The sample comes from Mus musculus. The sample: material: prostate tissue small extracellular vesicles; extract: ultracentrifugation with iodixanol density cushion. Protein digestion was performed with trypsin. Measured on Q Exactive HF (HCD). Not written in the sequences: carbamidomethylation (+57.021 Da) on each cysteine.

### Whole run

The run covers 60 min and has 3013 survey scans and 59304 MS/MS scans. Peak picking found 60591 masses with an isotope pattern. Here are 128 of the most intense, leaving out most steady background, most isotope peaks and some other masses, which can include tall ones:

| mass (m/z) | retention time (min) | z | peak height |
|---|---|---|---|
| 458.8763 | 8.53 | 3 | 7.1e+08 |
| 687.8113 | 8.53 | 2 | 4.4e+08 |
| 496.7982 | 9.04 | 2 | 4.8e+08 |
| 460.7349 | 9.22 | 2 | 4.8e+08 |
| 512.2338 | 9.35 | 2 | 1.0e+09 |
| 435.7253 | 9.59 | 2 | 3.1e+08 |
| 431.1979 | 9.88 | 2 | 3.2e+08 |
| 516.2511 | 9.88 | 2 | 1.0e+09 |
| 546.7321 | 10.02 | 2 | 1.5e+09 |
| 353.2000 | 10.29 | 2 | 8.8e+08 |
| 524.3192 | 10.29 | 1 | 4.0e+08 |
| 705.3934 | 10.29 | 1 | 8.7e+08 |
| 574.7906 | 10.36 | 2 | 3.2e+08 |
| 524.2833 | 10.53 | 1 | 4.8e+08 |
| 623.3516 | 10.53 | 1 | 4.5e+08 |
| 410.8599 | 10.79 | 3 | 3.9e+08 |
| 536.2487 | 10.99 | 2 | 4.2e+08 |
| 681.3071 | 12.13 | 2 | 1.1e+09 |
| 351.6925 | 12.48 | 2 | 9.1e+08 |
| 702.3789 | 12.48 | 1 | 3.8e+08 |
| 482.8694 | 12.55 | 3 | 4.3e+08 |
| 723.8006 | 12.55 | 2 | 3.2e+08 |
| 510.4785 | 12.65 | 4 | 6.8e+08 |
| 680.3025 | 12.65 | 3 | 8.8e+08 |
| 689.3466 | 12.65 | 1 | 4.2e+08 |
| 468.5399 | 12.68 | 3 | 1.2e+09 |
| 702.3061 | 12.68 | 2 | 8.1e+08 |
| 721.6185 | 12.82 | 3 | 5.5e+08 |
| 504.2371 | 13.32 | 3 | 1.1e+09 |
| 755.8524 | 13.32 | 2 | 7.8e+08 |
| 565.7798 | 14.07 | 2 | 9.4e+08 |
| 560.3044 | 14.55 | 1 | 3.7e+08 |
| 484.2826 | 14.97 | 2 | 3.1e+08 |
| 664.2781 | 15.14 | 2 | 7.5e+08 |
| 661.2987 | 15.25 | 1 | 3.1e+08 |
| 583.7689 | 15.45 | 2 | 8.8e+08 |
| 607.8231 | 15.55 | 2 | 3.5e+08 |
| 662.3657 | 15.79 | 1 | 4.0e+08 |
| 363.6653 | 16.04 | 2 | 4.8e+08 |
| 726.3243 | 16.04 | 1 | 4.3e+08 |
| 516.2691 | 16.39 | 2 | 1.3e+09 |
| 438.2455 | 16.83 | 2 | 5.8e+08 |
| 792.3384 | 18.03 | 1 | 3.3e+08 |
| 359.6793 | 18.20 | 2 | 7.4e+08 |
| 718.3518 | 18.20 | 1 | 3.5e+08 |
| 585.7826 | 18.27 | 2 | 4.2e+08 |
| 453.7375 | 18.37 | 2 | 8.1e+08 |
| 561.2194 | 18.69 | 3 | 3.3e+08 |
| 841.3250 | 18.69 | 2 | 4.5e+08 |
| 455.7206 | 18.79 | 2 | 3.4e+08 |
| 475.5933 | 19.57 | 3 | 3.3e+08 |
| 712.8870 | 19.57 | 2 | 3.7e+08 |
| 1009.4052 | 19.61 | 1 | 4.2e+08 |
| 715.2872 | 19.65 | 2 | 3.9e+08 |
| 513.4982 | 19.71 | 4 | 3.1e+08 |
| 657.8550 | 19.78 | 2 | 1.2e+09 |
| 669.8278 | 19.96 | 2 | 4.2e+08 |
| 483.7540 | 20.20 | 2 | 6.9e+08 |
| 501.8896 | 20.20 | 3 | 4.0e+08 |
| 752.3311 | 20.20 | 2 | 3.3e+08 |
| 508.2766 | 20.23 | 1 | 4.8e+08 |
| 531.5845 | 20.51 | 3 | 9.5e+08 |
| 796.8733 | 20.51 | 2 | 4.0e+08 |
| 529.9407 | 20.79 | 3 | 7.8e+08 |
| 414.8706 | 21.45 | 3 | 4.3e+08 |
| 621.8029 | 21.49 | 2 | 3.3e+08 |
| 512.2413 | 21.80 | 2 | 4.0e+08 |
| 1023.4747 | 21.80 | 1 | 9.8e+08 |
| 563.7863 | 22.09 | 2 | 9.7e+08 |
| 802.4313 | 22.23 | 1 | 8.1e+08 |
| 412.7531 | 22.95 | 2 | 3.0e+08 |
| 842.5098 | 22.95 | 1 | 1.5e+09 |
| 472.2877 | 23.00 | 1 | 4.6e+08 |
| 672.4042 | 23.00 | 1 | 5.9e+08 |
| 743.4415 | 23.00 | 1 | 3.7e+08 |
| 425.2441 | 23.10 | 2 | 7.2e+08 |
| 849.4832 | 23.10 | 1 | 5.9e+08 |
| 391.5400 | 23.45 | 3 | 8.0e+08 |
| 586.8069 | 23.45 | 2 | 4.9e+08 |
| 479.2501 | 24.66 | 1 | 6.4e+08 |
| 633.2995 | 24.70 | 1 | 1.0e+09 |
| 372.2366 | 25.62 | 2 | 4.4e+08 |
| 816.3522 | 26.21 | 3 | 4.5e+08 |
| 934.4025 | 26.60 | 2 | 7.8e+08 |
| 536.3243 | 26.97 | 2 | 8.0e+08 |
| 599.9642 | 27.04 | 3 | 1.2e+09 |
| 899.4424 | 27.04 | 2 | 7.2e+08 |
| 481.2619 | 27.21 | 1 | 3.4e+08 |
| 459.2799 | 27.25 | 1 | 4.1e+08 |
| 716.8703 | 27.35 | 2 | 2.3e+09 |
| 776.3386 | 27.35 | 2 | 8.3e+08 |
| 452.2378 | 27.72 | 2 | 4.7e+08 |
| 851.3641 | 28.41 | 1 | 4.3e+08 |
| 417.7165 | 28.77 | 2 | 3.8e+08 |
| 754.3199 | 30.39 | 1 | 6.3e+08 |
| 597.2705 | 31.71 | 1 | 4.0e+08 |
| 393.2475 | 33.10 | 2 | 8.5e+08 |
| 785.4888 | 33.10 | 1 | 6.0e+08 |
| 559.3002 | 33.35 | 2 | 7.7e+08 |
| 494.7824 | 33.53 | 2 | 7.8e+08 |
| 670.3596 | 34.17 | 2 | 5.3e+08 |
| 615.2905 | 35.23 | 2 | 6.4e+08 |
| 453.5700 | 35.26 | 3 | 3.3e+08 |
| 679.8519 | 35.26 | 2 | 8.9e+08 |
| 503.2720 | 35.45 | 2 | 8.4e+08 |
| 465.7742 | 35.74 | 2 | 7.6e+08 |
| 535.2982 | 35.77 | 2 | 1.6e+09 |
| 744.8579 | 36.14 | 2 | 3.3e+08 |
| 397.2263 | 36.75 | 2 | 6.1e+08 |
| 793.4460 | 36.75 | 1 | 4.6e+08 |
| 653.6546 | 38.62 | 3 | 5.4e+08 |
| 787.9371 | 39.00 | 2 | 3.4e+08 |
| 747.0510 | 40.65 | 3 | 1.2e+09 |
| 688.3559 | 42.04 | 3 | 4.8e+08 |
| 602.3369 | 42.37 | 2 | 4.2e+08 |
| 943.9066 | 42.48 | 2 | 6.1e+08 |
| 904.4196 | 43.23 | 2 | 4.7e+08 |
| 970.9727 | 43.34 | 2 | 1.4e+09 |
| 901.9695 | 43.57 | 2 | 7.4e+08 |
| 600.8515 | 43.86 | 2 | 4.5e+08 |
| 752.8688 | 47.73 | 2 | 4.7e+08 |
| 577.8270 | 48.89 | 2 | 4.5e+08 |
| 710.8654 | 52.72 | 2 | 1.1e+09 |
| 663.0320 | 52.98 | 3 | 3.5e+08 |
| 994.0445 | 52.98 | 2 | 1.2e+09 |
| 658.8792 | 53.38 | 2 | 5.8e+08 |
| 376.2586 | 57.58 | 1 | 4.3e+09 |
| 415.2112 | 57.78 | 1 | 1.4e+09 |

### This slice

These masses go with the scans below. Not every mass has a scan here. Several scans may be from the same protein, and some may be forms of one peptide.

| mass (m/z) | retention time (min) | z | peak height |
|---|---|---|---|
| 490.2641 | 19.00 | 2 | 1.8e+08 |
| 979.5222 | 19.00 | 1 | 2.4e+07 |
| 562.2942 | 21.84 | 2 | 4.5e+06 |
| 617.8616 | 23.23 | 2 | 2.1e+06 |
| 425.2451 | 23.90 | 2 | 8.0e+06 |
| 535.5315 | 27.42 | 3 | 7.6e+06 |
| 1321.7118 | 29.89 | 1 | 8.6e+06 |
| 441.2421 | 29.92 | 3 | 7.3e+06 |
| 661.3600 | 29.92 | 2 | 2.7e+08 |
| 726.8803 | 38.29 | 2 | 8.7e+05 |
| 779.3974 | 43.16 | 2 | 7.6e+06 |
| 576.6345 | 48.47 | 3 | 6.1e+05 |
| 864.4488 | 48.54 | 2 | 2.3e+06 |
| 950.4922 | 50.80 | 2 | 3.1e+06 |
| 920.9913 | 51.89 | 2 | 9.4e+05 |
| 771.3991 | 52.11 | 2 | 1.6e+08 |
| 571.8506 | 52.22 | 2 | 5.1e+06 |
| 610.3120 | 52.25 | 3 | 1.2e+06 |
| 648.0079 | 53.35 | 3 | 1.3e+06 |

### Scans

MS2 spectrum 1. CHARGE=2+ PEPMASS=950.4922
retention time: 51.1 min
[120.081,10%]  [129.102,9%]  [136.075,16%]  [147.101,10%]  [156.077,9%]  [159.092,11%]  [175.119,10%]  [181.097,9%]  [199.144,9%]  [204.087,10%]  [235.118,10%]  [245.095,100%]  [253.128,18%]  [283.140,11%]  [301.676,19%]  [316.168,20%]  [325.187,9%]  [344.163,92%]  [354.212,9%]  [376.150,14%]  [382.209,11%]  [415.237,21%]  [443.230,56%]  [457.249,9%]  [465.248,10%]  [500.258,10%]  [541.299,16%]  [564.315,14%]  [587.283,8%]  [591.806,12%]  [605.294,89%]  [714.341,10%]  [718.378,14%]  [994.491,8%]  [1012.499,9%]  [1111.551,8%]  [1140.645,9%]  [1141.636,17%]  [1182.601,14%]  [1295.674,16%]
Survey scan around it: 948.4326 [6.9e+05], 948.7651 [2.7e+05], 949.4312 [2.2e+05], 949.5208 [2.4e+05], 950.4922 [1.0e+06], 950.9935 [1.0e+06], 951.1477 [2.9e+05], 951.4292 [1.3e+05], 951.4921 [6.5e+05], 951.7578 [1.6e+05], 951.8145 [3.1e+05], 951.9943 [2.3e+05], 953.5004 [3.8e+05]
Peak labels: {"y6": 605.29, "y7 +L": 718.38, "b3 +GPQ": 283.14, "b4 +V": 382.21, "b10": 1012.50, "b11 +V": 1111.55, "b12 +A": 1182.60, "b13 +L": 1295.67, "y6-CH4SO": 541.30, "y6-H2O": 587.28, "b5-H2O": 465.25, "b6-H2O": 564.32, "b10-H2O": 994.49, "a4": 354.21, "internal PQV": 325.19, "internal PM[Oxidation]V": 344.16, "internal PM[Oxidation]VV": 443.23, "internal LPM[Oxidation]V": 457.25}
Rank 1: GPQVTVDSEVVALPM[Oxidation]VVGS
Estimated confidence: 80%
Could also be: GPQVTVDSEVVALP[Oxidation]MVVGS (10%)

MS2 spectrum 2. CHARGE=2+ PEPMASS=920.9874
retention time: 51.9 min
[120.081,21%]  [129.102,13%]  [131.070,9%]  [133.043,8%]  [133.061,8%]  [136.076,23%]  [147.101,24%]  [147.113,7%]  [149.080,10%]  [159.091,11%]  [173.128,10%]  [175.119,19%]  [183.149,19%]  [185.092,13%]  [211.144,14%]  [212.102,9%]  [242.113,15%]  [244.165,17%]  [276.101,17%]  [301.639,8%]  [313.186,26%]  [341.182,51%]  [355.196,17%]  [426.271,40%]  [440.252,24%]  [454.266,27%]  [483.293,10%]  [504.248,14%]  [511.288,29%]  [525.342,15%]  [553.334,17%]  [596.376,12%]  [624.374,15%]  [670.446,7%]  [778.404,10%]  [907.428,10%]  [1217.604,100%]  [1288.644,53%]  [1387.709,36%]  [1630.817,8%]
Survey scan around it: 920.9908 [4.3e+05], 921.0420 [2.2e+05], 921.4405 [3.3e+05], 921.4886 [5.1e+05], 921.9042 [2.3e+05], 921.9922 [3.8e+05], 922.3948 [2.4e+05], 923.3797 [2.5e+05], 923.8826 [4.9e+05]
Peak labels: {"y1 +R": 175.12, "y7": 778.40, "y11": 1217.60, "y12 +A": 1288.64, "y13 +V": 1387.71, "y16 +SGV": 1630.82, "b2 +LP": 211.14, "b4 +SG": 355.20, "b5 +V": 454.27, "b6 +V": 553.33, "b7 +A": 624.37, "a2": 183.15, "a5": 426.27, "a6": 525.34, "a7": 596.38, "internal PS": 185.09, "internal PN": 212.10, "internal PSG": 242.11, "internal PSGV": 341.18, "internal PSGVV": 440.25, "internal PSGVVA": 511.29, "imm F": 120.08, "imm W": 159.09}
Rank 1: LPSGVVAPNVEAFGAAWR
Estimated confidence: 90%
Could also be: none

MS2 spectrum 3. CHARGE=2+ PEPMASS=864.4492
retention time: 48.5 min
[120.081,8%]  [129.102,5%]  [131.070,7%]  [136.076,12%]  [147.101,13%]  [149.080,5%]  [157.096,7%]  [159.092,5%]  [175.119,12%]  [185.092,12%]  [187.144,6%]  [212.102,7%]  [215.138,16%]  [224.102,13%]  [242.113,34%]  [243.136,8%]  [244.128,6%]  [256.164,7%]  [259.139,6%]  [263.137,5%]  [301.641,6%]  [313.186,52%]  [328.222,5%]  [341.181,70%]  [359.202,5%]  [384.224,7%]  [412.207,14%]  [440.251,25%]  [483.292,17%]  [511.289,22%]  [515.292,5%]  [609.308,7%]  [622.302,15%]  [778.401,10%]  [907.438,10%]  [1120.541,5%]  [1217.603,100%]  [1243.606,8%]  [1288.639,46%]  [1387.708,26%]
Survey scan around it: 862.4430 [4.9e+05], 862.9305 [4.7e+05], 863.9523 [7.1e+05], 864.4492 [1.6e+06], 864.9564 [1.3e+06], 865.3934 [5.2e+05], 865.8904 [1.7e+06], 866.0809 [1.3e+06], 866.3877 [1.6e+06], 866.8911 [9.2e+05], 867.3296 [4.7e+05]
Against scan 2, the neutral mass is about 113.08 Da lighter. The peaks in common include scan 2's y1, y7, y11, y12 and y13. Shifted by that mass: that scan's b4 to 242.11 (b3 here), b5 to 341.18 (b4 here), b6 to 440.25 (b5 here), b7 to 511.29 (b6 here).
Peak labels: {"y1 +R": 175.12, "y7": 778.40, "y8 +E": 907.44, "y10 +NV": 1120.54, "y11 +P": 1217.60, "y11^2+": 609.31, "y12 +A": 1288.64, "y13 +V": 1387.71, "b2 +PS": 185.09, "b3 +G": 242.11, "b4 +V": 341.18, "b5 +V": 440.25, "b6 +A": 511.29, "b3-H2O": 224.10, "a2": 157.10, "a4": 313.19, "a6": 483.29, "internal PN": 212.10, "internal SGV": 244.13, "internal GVV": 256.16, "imm F": 120.08, "imm W": 159.09}
Rank 1: PSGVVAPNVEAFGAAWR
Estimated confidence: 99%
Could also be: none

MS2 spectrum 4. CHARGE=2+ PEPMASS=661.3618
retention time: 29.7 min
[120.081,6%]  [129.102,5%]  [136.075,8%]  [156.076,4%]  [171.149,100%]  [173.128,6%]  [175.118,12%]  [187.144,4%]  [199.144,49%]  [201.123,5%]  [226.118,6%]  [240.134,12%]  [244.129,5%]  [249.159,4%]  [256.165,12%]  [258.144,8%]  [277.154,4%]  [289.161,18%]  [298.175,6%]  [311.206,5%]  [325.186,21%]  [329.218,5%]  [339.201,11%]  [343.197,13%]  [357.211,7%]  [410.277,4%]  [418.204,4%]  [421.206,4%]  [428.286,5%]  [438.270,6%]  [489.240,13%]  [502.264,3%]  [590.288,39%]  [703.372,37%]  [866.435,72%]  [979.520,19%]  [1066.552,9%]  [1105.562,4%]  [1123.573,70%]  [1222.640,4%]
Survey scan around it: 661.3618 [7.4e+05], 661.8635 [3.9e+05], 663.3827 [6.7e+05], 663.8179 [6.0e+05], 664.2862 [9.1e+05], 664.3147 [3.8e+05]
Peak labels: {"y1 +R": 175.12, "y2 +N": 289.16, "y3 +E": 418.20, "y4 +A": 489.24, "y5 +T": 590.29, "y6 +I": 703.37, "y7 +Y": 866.44, "y8 +I": 979.52, "y9 +S": 1066.55, "y10 +G": 1123.57, "y11 +V": 1222.64, "b2 +VV": 199.14, "b3 +G": 256.17, "b4 +S": 343.20, "y10-H2O": 1105.56, "b4-H2O": 325.19, "b5-H2O": 438.27, "a2": 171.15, "internal SI-CO": 173.13, "internal SI": 201.12, "internal VGS-H2O": 226.12, "internal GSI-H2O": 240.13, "internal VGS": 244.13, "internal IY-CO": 249.16, "internal GSI": 258.14, "internal IY": 277.15, "internal VGSI": 357.21, "internal GSIY": 421.21, "imm Y": 136.08}
Rank 1: VVGSIYITAENR
Estimated confidence: 99%
Could also be: none

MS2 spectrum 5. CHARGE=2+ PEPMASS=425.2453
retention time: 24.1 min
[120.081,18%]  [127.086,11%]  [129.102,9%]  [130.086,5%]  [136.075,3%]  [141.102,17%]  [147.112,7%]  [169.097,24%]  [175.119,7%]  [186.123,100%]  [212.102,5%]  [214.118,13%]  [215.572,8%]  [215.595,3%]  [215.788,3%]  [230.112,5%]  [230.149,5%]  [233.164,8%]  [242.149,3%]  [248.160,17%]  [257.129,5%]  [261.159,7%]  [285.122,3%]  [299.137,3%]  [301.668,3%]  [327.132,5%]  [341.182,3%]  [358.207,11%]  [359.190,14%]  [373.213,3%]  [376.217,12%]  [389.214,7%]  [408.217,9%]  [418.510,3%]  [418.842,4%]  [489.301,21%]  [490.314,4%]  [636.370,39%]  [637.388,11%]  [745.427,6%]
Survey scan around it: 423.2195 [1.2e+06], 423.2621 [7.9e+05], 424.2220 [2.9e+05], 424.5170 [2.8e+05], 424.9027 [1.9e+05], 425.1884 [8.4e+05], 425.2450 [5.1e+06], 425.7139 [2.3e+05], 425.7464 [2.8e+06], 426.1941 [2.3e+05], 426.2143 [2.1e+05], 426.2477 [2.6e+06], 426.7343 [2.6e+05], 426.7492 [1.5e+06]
Peak labels: {"y1 +K": 147.11, "y2 +T": 248.16, "y3 +Q": 376.22, "y4 +L": 489.30, "y5 +F": 636.37, "b2 +NV": 214.12, "y1-H2O": 129.10, "y1-NH3": 130.09, "y2-H2O": 230.15, "y3-H2O": 358.21, "y3-NH3": 359.19, "a2": 186.12, "internal QT-H2O": 212.10, "internal QT": 230.11, "internal FL-CO": 233.16, "internal LQ": 242.15, "internal FL": 261.16, "internal FLQ": 389.21, "imm F": 120.08}
Rank 1: NVFLQTK
Estimated confidence: 99%
Could also be: none

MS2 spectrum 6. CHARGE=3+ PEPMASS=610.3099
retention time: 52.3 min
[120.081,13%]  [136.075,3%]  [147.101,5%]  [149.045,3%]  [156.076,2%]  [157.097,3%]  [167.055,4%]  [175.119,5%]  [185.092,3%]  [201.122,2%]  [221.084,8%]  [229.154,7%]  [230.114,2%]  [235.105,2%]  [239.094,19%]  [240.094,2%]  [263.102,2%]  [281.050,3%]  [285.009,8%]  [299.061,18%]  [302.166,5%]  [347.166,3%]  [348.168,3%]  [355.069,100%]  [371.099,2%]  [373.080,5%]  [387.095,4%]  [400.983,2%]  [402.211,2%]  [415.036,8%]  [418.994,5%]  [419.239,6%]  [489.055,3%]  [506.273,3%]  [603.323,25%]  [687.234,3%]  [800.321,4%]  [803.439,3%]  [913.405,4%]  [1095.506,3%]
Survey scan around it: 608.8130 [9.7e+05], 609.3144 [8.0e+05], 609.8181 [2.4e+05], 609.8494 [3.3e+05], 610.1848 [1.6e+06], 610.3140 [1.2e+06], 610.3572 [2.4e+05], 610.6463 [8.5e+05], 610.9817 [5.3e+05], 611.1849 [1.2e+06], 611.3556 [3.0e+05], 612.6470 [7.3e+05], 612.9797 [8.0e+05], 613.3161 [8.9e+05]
Peak labels: {"y1 +R": 175.12, "y3 +PF": 419.24, "y4 +S": 506.27, "y5 +P": 603.32, "y5^2+": 302.17, "y7 +SI": 803.44, "b2 +FD": 263.10, "b6": 687.23, "b7 +I": 800.32, "b8 +L": 913.41, "y3-NH3": 402.21, "b10-H2O": 1095.51, "a2": 235.11, "imm F": 120.08}
Rank 1: FDGDDHILISIPSPFR
Estimated confidence: 99%
Could also be: none

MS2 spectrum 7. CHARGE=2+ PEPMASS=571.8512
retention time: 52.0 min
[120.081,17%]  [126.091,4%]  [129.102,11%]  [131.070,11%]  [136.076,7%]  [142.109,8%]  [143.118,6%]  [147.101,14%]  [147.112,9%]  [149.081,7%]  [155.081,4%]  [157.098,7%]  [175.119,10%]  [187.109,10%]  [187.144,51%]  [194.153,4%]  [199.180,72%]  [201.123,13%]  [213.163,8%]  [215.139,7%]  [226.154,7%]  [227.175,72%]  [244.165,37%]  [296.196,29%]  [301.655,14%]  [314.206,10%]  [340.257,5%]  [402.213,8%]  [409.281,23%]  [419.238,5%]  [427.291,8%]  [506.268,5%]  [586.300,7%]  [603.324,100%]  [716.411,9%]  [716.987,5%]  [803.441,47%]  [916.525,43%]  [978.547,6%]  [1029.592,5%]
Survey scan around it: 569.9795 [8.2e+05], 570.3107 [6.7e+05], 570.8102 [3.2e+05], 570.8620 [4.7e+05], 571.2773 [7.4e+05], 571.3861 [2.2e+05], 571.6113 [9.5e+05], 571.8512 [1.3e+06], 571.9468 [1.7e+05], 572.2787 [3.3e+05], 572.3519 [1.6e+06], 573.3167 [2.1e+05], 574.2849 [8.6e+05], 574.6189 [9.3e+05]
Against scan 6, the neutral mass is about 686.22 Da lighter. Shared peaks include that scan's y1, y3, y4, y5 and y7.
Peak labels: {"y1 +R": 175.12, "y3 +PF": 419.24, "y4 +S": 506.27, "y5 +P": 603.32, "y6 +I": 716.41, "y7 +S": 803.44, "y8 +I": 916.53, "y9 +L": 1029.59, "b2 +IL": 227.18, "b3 +I": 340.26, "b4 +S": 427.29, "y3-NH3": 402.21, "y5-NH3": 586.30, "b4-H2O": 409.28, "a2": 199.18, "internal IS": 201.12, "internal LIS-H2O": 296.20, "internal LIS": 314.21, "imm F": 120.08}
Rank 1: ILISIPSPFR
Estimated confidence: 99%
Could also be: none

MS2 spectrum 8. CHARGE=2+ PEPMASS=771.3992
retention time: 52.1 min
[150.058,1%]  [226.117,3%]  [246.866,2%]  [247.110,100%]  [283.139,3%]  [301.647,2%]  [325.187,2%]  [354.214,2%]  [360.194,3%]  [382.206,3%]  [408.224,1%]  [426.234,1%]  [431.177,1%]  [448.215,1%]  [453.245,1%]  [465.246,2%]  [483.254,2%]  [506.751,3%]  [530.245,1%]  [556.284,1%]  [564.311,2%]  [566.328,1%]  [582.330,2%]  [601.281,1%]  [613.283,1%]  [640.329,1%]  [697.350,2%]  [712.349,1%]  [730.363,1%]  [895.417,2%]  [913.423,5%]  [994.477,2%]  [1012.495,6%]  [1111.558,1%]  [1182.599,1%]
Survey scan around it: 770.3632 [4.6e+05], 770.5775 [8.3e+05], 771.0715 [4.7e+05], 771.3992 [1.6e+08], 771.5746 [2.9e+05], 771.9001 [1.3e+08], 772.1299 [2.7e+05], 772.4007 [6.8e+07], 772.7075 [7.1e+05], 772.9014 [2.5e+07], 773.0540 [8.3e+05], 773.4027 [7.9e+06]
Peak labels: {"y1 +M": 150.06, "y2 +P": 247.11, "y3 +L": 360.19, "b3 +GPQ": 283.14, "b4 +V": 382.21, "b5 +T": 483.25, "b7 +VD": 697.35, "b9 +SE": 913.42, "b10 +V": 1012.50, "b11 +V": 1111.56, "b12 +A": 1182.60, "b5-H2O": 465.25, "b6-H2O": 564.31, "b9-H2O": 895.42, "b10-H2O": 994.48, "a4": 354.21, "internal PQ": 226.12, "internal PQV": 325.19, "internal PQVT": 426.23, "internal VDSE": 431.18, "internal PQVTVD": 640.33}
Rank 1: GPQVTVDSEVVALPM
Estimated confidence: 99%
Could also be: none

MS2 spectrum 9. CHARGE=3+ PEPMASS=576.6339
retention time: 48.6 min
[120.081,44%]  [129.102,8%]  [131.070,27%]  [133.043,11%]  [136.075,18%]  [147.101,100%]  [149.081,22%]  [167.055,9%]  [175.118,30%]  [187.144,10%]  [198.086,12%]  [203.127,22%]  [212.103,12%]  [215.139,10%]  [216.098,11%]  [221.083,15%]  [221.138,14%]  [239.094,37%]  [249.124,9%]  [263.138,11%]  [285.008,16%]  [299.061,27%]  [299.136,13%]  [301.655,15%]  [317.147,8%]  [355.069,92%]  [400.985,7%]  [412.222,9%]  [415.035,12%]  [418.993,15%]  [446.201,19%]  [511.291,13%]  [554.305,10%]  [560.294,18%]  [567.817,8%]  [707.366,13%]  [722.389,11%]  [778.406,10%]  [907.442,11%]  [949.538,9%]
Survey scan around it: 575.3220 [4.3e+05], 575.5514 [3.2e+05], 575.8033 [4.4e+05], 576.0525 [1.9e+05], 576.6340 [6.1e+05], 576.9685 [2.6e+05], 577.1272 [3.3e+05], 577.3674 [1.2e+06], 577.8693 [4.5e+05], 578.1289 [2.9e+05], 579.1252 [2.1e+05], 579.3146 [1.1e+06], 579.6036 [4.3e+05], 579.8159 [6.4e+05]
The same neutral mass as scan 3, in a different charge state and at about the same time. Shared peaks include scan 3's b6, y1, y7 and y8.
Peak labels: {"y1 +R": 175.12, "y5": 560.29, "y6 +F": 707.37, "y7 +A": 778.41, "y8 +E": 907.44, "b6": 511.29, "b8 +PN": 722.39, "imm F": 120.08}
Rank 1: PSGVVAPNVEAFGAAWR
Estimated confidence: 90%
Could also be: none

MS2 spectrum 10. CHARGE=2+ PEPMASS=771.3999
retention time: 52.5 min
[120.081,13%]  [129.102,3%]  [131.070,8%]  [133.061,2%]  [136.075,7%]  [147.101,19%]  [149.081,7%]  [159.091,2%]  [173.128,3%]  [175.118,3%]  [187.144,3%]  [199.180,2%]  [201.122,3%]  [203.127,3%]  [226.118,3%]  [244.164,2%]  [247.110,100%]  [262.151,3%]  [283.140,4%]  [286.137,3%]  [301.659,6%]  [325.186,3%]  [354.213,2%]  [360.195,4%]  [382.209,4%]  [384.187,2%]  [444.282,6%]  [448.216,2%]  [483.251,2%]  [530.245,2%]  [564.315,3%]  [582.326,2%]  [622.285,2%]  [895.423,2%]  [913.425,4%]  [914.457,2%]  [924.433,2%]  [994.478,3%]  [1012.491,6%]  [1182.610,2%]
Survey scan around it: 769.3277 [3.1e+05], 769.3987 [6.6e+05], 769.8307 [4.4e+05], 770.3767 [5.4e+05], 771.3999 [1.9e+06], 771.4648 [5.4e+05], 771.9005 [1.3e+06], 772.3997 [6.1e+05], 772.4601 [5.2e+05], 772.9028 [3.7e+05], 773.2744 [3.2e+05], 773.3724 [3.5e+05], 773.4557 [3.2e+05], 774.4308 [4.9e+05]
Same precursor as scan 8 and at about the same time. Shared peaks include that scan's b3, b4, b5, b9, b10, b12, y2 and y3.
Peak labels: {"y2 +PM": 247.11, "y3 +L": 360.20, "b3 +GPQ": 283.14, "b4 +V": 382.21, "b5 +T": 483.25, "b6 +V": 582.33, "b9 +DSE": 913.43, "b10 +V": 1012.49, "b12 +VA": 1182.61, "b6-H2O": 564.32, "b9-H2O": 895.42, "b10-H2O": 994.48, "a4": 354.21, "internal VT-CO": 173.13, "internal VT": 201.12, "internal PQ": 226.12, "internal PQV": 325.19}
Rank 1: GPQVTVDSEVVALPM
Estimated confidence: 99%
Could also be: none

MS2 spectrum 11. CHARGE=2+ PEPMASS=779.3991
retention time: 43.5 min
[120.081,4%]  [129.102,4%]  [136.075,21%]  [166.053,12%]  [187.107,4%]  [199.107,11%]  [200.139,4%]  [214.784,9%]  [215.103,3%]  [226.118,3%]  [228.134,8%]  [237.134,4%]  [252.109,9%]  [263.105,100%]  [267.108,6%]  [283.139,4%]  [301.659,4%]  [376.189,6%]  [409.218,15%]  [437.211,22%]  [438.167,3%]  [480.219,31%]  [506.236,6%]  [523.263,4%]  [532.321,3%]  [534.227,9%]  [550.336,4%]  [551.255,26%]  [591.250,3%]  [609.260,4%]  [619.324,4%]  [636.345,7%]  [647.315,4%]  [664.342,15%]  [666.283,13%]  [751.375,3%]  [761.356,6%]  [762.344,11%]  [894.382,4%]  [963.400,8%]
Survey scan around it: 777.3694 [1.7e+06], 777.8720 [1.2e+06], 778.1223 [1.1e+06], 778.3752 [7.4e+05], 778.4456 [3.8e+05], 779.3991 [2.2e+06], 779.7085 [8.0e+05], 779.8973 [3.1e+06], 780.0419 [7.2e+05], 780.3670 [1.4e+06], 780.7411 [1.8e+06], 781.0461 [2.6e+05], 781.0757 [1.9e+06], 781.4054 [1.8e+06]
Peak labels: no ion series assigned
Rank 1: unknown

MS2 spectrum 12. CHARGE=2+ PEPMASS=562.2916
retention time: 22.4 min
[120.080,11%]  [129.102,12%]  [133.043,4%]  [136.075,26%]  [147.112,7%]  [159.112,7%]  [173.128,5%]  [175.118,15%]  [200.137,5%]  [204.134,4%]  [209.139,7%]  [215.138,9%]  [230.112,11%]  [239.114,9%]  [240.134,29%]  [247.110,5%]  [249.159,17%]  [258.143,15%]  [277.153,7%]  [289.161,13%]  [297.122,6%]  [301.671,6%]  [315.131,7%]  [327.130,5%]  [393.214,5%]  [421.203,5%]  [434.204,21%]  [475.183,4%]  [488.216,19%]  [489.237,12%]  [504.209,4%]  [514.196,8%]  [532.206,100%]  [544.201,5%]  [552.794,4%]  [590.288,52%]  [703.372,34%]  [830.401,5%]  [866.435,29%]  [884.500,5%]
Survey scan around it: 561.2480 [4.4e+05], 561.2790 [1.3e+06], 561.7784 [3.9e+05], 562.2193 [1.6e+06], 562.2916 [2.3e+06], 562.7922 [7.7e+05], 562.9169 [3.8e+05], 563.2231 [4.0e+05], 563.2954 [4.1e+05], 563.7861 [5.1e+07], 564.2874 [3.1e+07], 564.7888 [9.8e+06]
Relative to scan 4, this peptide measures about 198.14 Da lighter. The peaks in common include scan 4's y1, y2, y4, y5, y6 and y7.
Peak labels: {"y1 +R": 175.12, "y2 +N": 289.16, "y4 +AE": 489.24, "y5 +T": 590.29, "y6 +I": 703.37, "y7 +Y": 866.44, "b3 +GSI": 258.14, "b4 +Y": 421.20, "b3-H2O": 240.13, "a4": 393.21, "internal IT": 215.14, "internal IY-CO": 249.16, "internal IY": 277.15, "imm Y": 136.08}
Rank 1: GSIYITAENR
Estimated confidence: 99%
Could also be: none

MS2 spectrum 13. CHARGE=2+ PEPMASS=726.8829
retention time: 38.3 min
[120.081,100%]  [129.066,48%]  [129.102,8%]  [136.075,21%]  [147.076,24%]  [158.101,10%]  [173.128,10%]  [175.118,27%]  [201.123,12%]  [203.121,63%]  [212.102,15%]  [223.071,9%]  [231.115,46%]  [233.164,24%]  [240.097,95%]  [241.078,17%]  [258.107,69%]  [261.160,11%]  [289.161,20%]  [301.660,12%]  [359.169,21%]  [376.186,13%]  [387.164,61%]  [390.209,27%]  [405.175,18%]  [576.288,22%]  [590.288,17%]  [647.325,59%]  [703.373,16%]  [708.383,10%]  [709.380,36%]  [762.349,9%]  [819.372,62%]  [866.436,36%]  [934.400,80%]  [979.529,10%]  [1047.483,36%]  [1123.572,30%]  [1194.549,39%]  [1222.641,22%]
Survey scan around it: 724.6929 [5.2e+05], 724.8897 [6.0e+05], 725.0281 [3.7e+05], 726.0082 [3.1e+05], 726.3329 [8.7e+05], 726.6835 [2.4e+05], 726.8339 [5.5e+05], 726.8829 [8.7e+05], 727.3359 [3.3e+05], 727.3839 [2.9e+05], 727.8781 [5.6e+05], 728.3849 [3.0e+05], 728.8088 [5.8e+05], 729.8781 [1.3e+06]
Against scan 4, this peptide measures about 131.04 Da heavier. The peaks in common include scan 4's y1, y2, y5, y6, y7, y10 and y11.
Peak labels: {"y1 +R": 175.12, "y2 +N": 289.16, "y5 +TAE": 590.29, "y6 +I": 703.37, "y7 +Y": 866.44, "y10 +GSI": 1123.57, "y11 +V": 1222.64, "b2 +MV": 231.12, "a2": 203.12, "imm Y": 136.08}
Rank 1: MVVGSIYITAENR
Estimated confidence: 99%
Could also be: none

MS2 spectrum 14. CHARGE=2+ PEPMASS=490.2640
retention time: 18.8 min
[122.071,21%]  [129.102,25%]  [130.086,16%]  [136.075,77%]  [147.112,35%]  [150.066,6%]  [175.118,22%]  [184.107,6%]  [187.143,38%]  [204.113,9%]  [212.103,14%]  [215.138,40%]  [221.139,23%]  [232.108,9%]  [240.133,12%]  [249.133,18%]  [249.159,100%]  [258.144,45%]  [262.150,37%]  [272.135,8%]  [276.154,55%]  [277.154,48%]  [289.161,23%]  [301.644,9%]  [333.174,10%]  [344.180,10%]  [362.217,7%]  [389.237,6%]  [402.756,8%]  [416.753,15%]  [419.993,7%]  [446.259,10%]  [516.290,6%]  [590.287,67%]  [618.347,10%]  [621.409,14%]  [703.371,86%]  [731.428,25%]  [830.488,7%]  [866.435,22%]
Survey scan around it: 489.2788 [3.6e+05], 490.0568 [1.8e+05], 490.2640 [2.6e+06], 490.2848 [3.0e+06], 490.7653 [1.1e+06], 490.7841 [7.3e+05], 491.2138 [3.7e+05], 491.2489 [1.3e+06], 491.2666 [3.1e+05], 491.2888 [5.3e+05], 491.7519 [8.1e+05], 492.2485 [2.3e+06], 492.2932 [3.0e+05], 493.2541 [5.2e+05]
Relative to scan 12, this peptide measures about 144.06 Da lighter. Recurring here: that scan's y1, y2, y5, y6 and y7. Moved by the same mass: that scan's b4 to 277.15 (b2 here).
Peak labels: {"y1 +R": 175.12, "y2 +N": 289.16, "y5 +TAE": 590.29, "y6 +I": 703.37, "y7 +Y": 866.44, "b2 +IY": 277.15, "y2-NH3": 272.14, "a2": 249.16, "internal IT-CO": 187.14, "internal IT": 215.14, "imm Y": 136.08}
Rank 1: IYITAENR
Estimated confidence: 99%
Could also be: none

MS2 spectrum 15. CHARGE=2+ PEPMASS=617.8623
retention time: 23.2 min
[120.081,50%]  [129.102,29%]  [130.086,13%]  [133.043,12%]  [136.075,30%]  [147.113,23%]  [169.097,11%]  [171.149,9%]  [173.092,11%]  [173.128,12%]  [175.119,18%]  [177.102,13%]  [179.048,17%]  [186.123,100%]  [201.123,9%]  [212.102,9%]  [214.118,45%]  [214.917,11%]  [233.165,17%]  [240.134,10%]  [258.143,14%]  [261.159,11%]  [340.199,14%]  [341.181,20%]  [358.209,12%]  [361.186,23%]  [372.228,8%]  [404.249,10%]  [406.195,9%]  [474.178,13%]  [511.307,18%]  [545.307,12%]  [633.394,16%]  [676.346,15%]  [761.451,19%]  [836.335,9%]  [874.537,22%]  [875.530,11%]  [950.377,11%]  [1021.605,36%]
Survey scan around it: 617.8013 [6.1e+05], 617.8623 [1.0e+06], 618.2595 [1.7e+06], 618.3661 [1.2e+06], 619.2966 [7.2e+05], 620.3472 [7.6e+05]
Compared with scan 5, this peptide measures about 385.23 Da heavier. Shared peaks include scan 5's b2 and y1. Moved by the same mass: that scan's y2 to 633.39 (y6 here), y3 to 761.45 (y7 here), y4 to 874.54 (y8 here), y5 to 1021.61 (y9 here).
Peak labels: {"y1 +K": 147.11, "y4 +SGL": 404.25, "y6 +TK": 633.39, "y7 +Q": 761.45, "y8 +L": 874.54, "y9 +F": 1021.61, "y9^2+": 511.31, "b2 +NV": 214.12, "b3 +F": 361.19, "y1-H2O": 129.10, "y1-NH3": 130.09, "y7-H2O^2+": 372.23, "a2": 186.12, "internal FL-CO": 233.17, "internal SGL-H2O": 240.13, "internal SGL": 258.14, "internal FL": 261.16, "internal QTK-H2O": 340.20, "internal QTK": 358.21, "imm F": 120.08}
Rank 1: NVFLQTKSGLK
Estimated confidence: 99%
Could also be: none

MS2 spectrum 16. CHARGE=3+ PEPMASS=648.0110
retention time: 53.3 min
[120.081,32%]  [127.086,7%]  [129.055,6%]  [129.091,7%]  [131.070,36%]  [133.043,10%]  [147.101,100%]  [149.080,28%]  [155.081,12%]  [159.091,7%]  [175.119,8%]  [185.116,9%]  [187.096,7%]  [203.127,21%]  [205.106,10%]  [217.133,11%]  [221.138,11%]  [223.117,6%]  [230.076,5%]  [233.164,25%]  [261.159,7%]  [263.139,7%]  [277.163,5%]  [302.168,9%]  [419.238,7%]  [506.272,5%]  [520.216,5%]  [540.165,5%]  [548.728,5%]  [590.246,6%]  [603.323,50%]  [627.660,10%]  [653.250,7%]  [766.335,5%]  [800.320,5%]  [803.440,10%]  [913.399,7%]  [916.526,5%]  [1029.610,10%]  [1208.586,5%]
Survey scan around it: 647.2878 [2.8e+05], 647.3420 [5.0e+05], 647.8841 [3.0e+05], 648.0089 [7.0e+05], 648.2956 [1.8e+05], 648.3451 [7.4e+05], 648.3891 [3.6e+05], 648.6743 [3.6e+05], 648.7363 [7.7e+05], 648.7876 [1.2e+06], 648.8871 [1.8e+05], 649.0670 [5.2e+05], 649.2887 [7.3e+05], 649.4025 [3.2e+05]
Compared with scan 6, the neutral mass is about 113.10 Da heavier. Recurring here: scan 6's y1, y3, y4, y5, y5^2+ and y7. Shifted by that mass: scan 6's b6 to 800.32 (b7 here).
Peak labels: {"y1 +R": 175.12, "y3 +PF": 419.24, "y4 +S": 506.27, "y5 +P": 603.32, "y5^2+": 302.17, "y7 +SI": 803.44, "y8 +I": 916.53, "y9 +L": 1029.61, "b2 +LF": 261.16, "b7": 800.32, "b8 +I": 913.40, "b11-H2O": 1208.59, "a2": 233.16, "imm F": 120.08}
Rank 1: LFDGDDHILISIPSPFR
Estimated confidence: 99%
Could also be: none

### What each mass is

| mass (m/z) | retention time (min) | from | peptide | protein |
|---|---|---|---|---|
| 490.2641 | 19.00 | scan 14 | IYITAENR | Fcgbpl1 |
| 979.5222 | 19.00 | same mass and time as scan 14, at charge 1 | IYITAENR | Fcgbpl1 |
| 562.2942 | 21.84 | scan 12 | GSIYITAENR | Fcgbpl1 |
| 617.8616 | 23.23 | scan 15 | NVFLQTKSGLK | Fcgbpl1 |
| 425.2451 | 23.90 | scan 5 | NVFLQTK | Fcgbpl1 |
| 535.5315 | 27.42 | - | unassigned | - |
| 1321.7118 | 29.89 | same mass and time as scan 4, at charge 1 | VVGSIYITAENR | Fcgbpl1 |
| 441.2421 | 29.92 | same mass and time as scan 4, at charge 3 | VVGSIYITAENR | Fcgbpl1 |
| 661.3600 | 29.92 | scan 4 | VVGSIYITAENR | Fcgbpl1 |
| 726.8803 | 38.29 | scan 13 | MVVGSIYITAENR | Fcgbpl1 |
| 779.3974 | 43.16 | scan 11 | unassigned | - |
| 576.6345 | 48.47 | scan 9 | PSGVVAPNVEAFGAAWR | Fcgbpl1 |
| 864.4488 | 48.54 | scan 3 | PSGVVAPNVEAFGAAWR | Fcgbpl1 |
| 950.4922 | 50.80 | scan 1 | GPQVTVDSEVVALPM[Oxidation]VVGS (site uncertain) | Fcgbpl1 |
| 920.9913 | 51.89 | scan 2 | LPSGVVAPNVEAFGAAWR | Fcgbpl1 |
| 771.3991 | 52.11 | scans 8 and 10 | GPQVTVDSEVVALPM | Fcgbpl1 |
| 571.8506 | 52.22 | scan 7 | ILISIPSPFR | Fcgbpl1 |
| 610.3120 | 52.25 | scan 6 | FDGDDHILISIPSPFR | Fcgbpl1 |
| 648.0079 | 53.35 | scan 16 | LFDGDDHILISIPSPFR | Fcgbpl1 |

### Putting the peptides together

- Scans 1, 2, 3, 4, 5, 6, 7, 8, 9, 10, 12, 13, 14, 15 and 16: 13 peptides of Mucin-2 (Fcgbpl1, E9PVG8). These scans cover residues 2100-2137, 2139-2155 and 2175-2192 of its 2581 residues.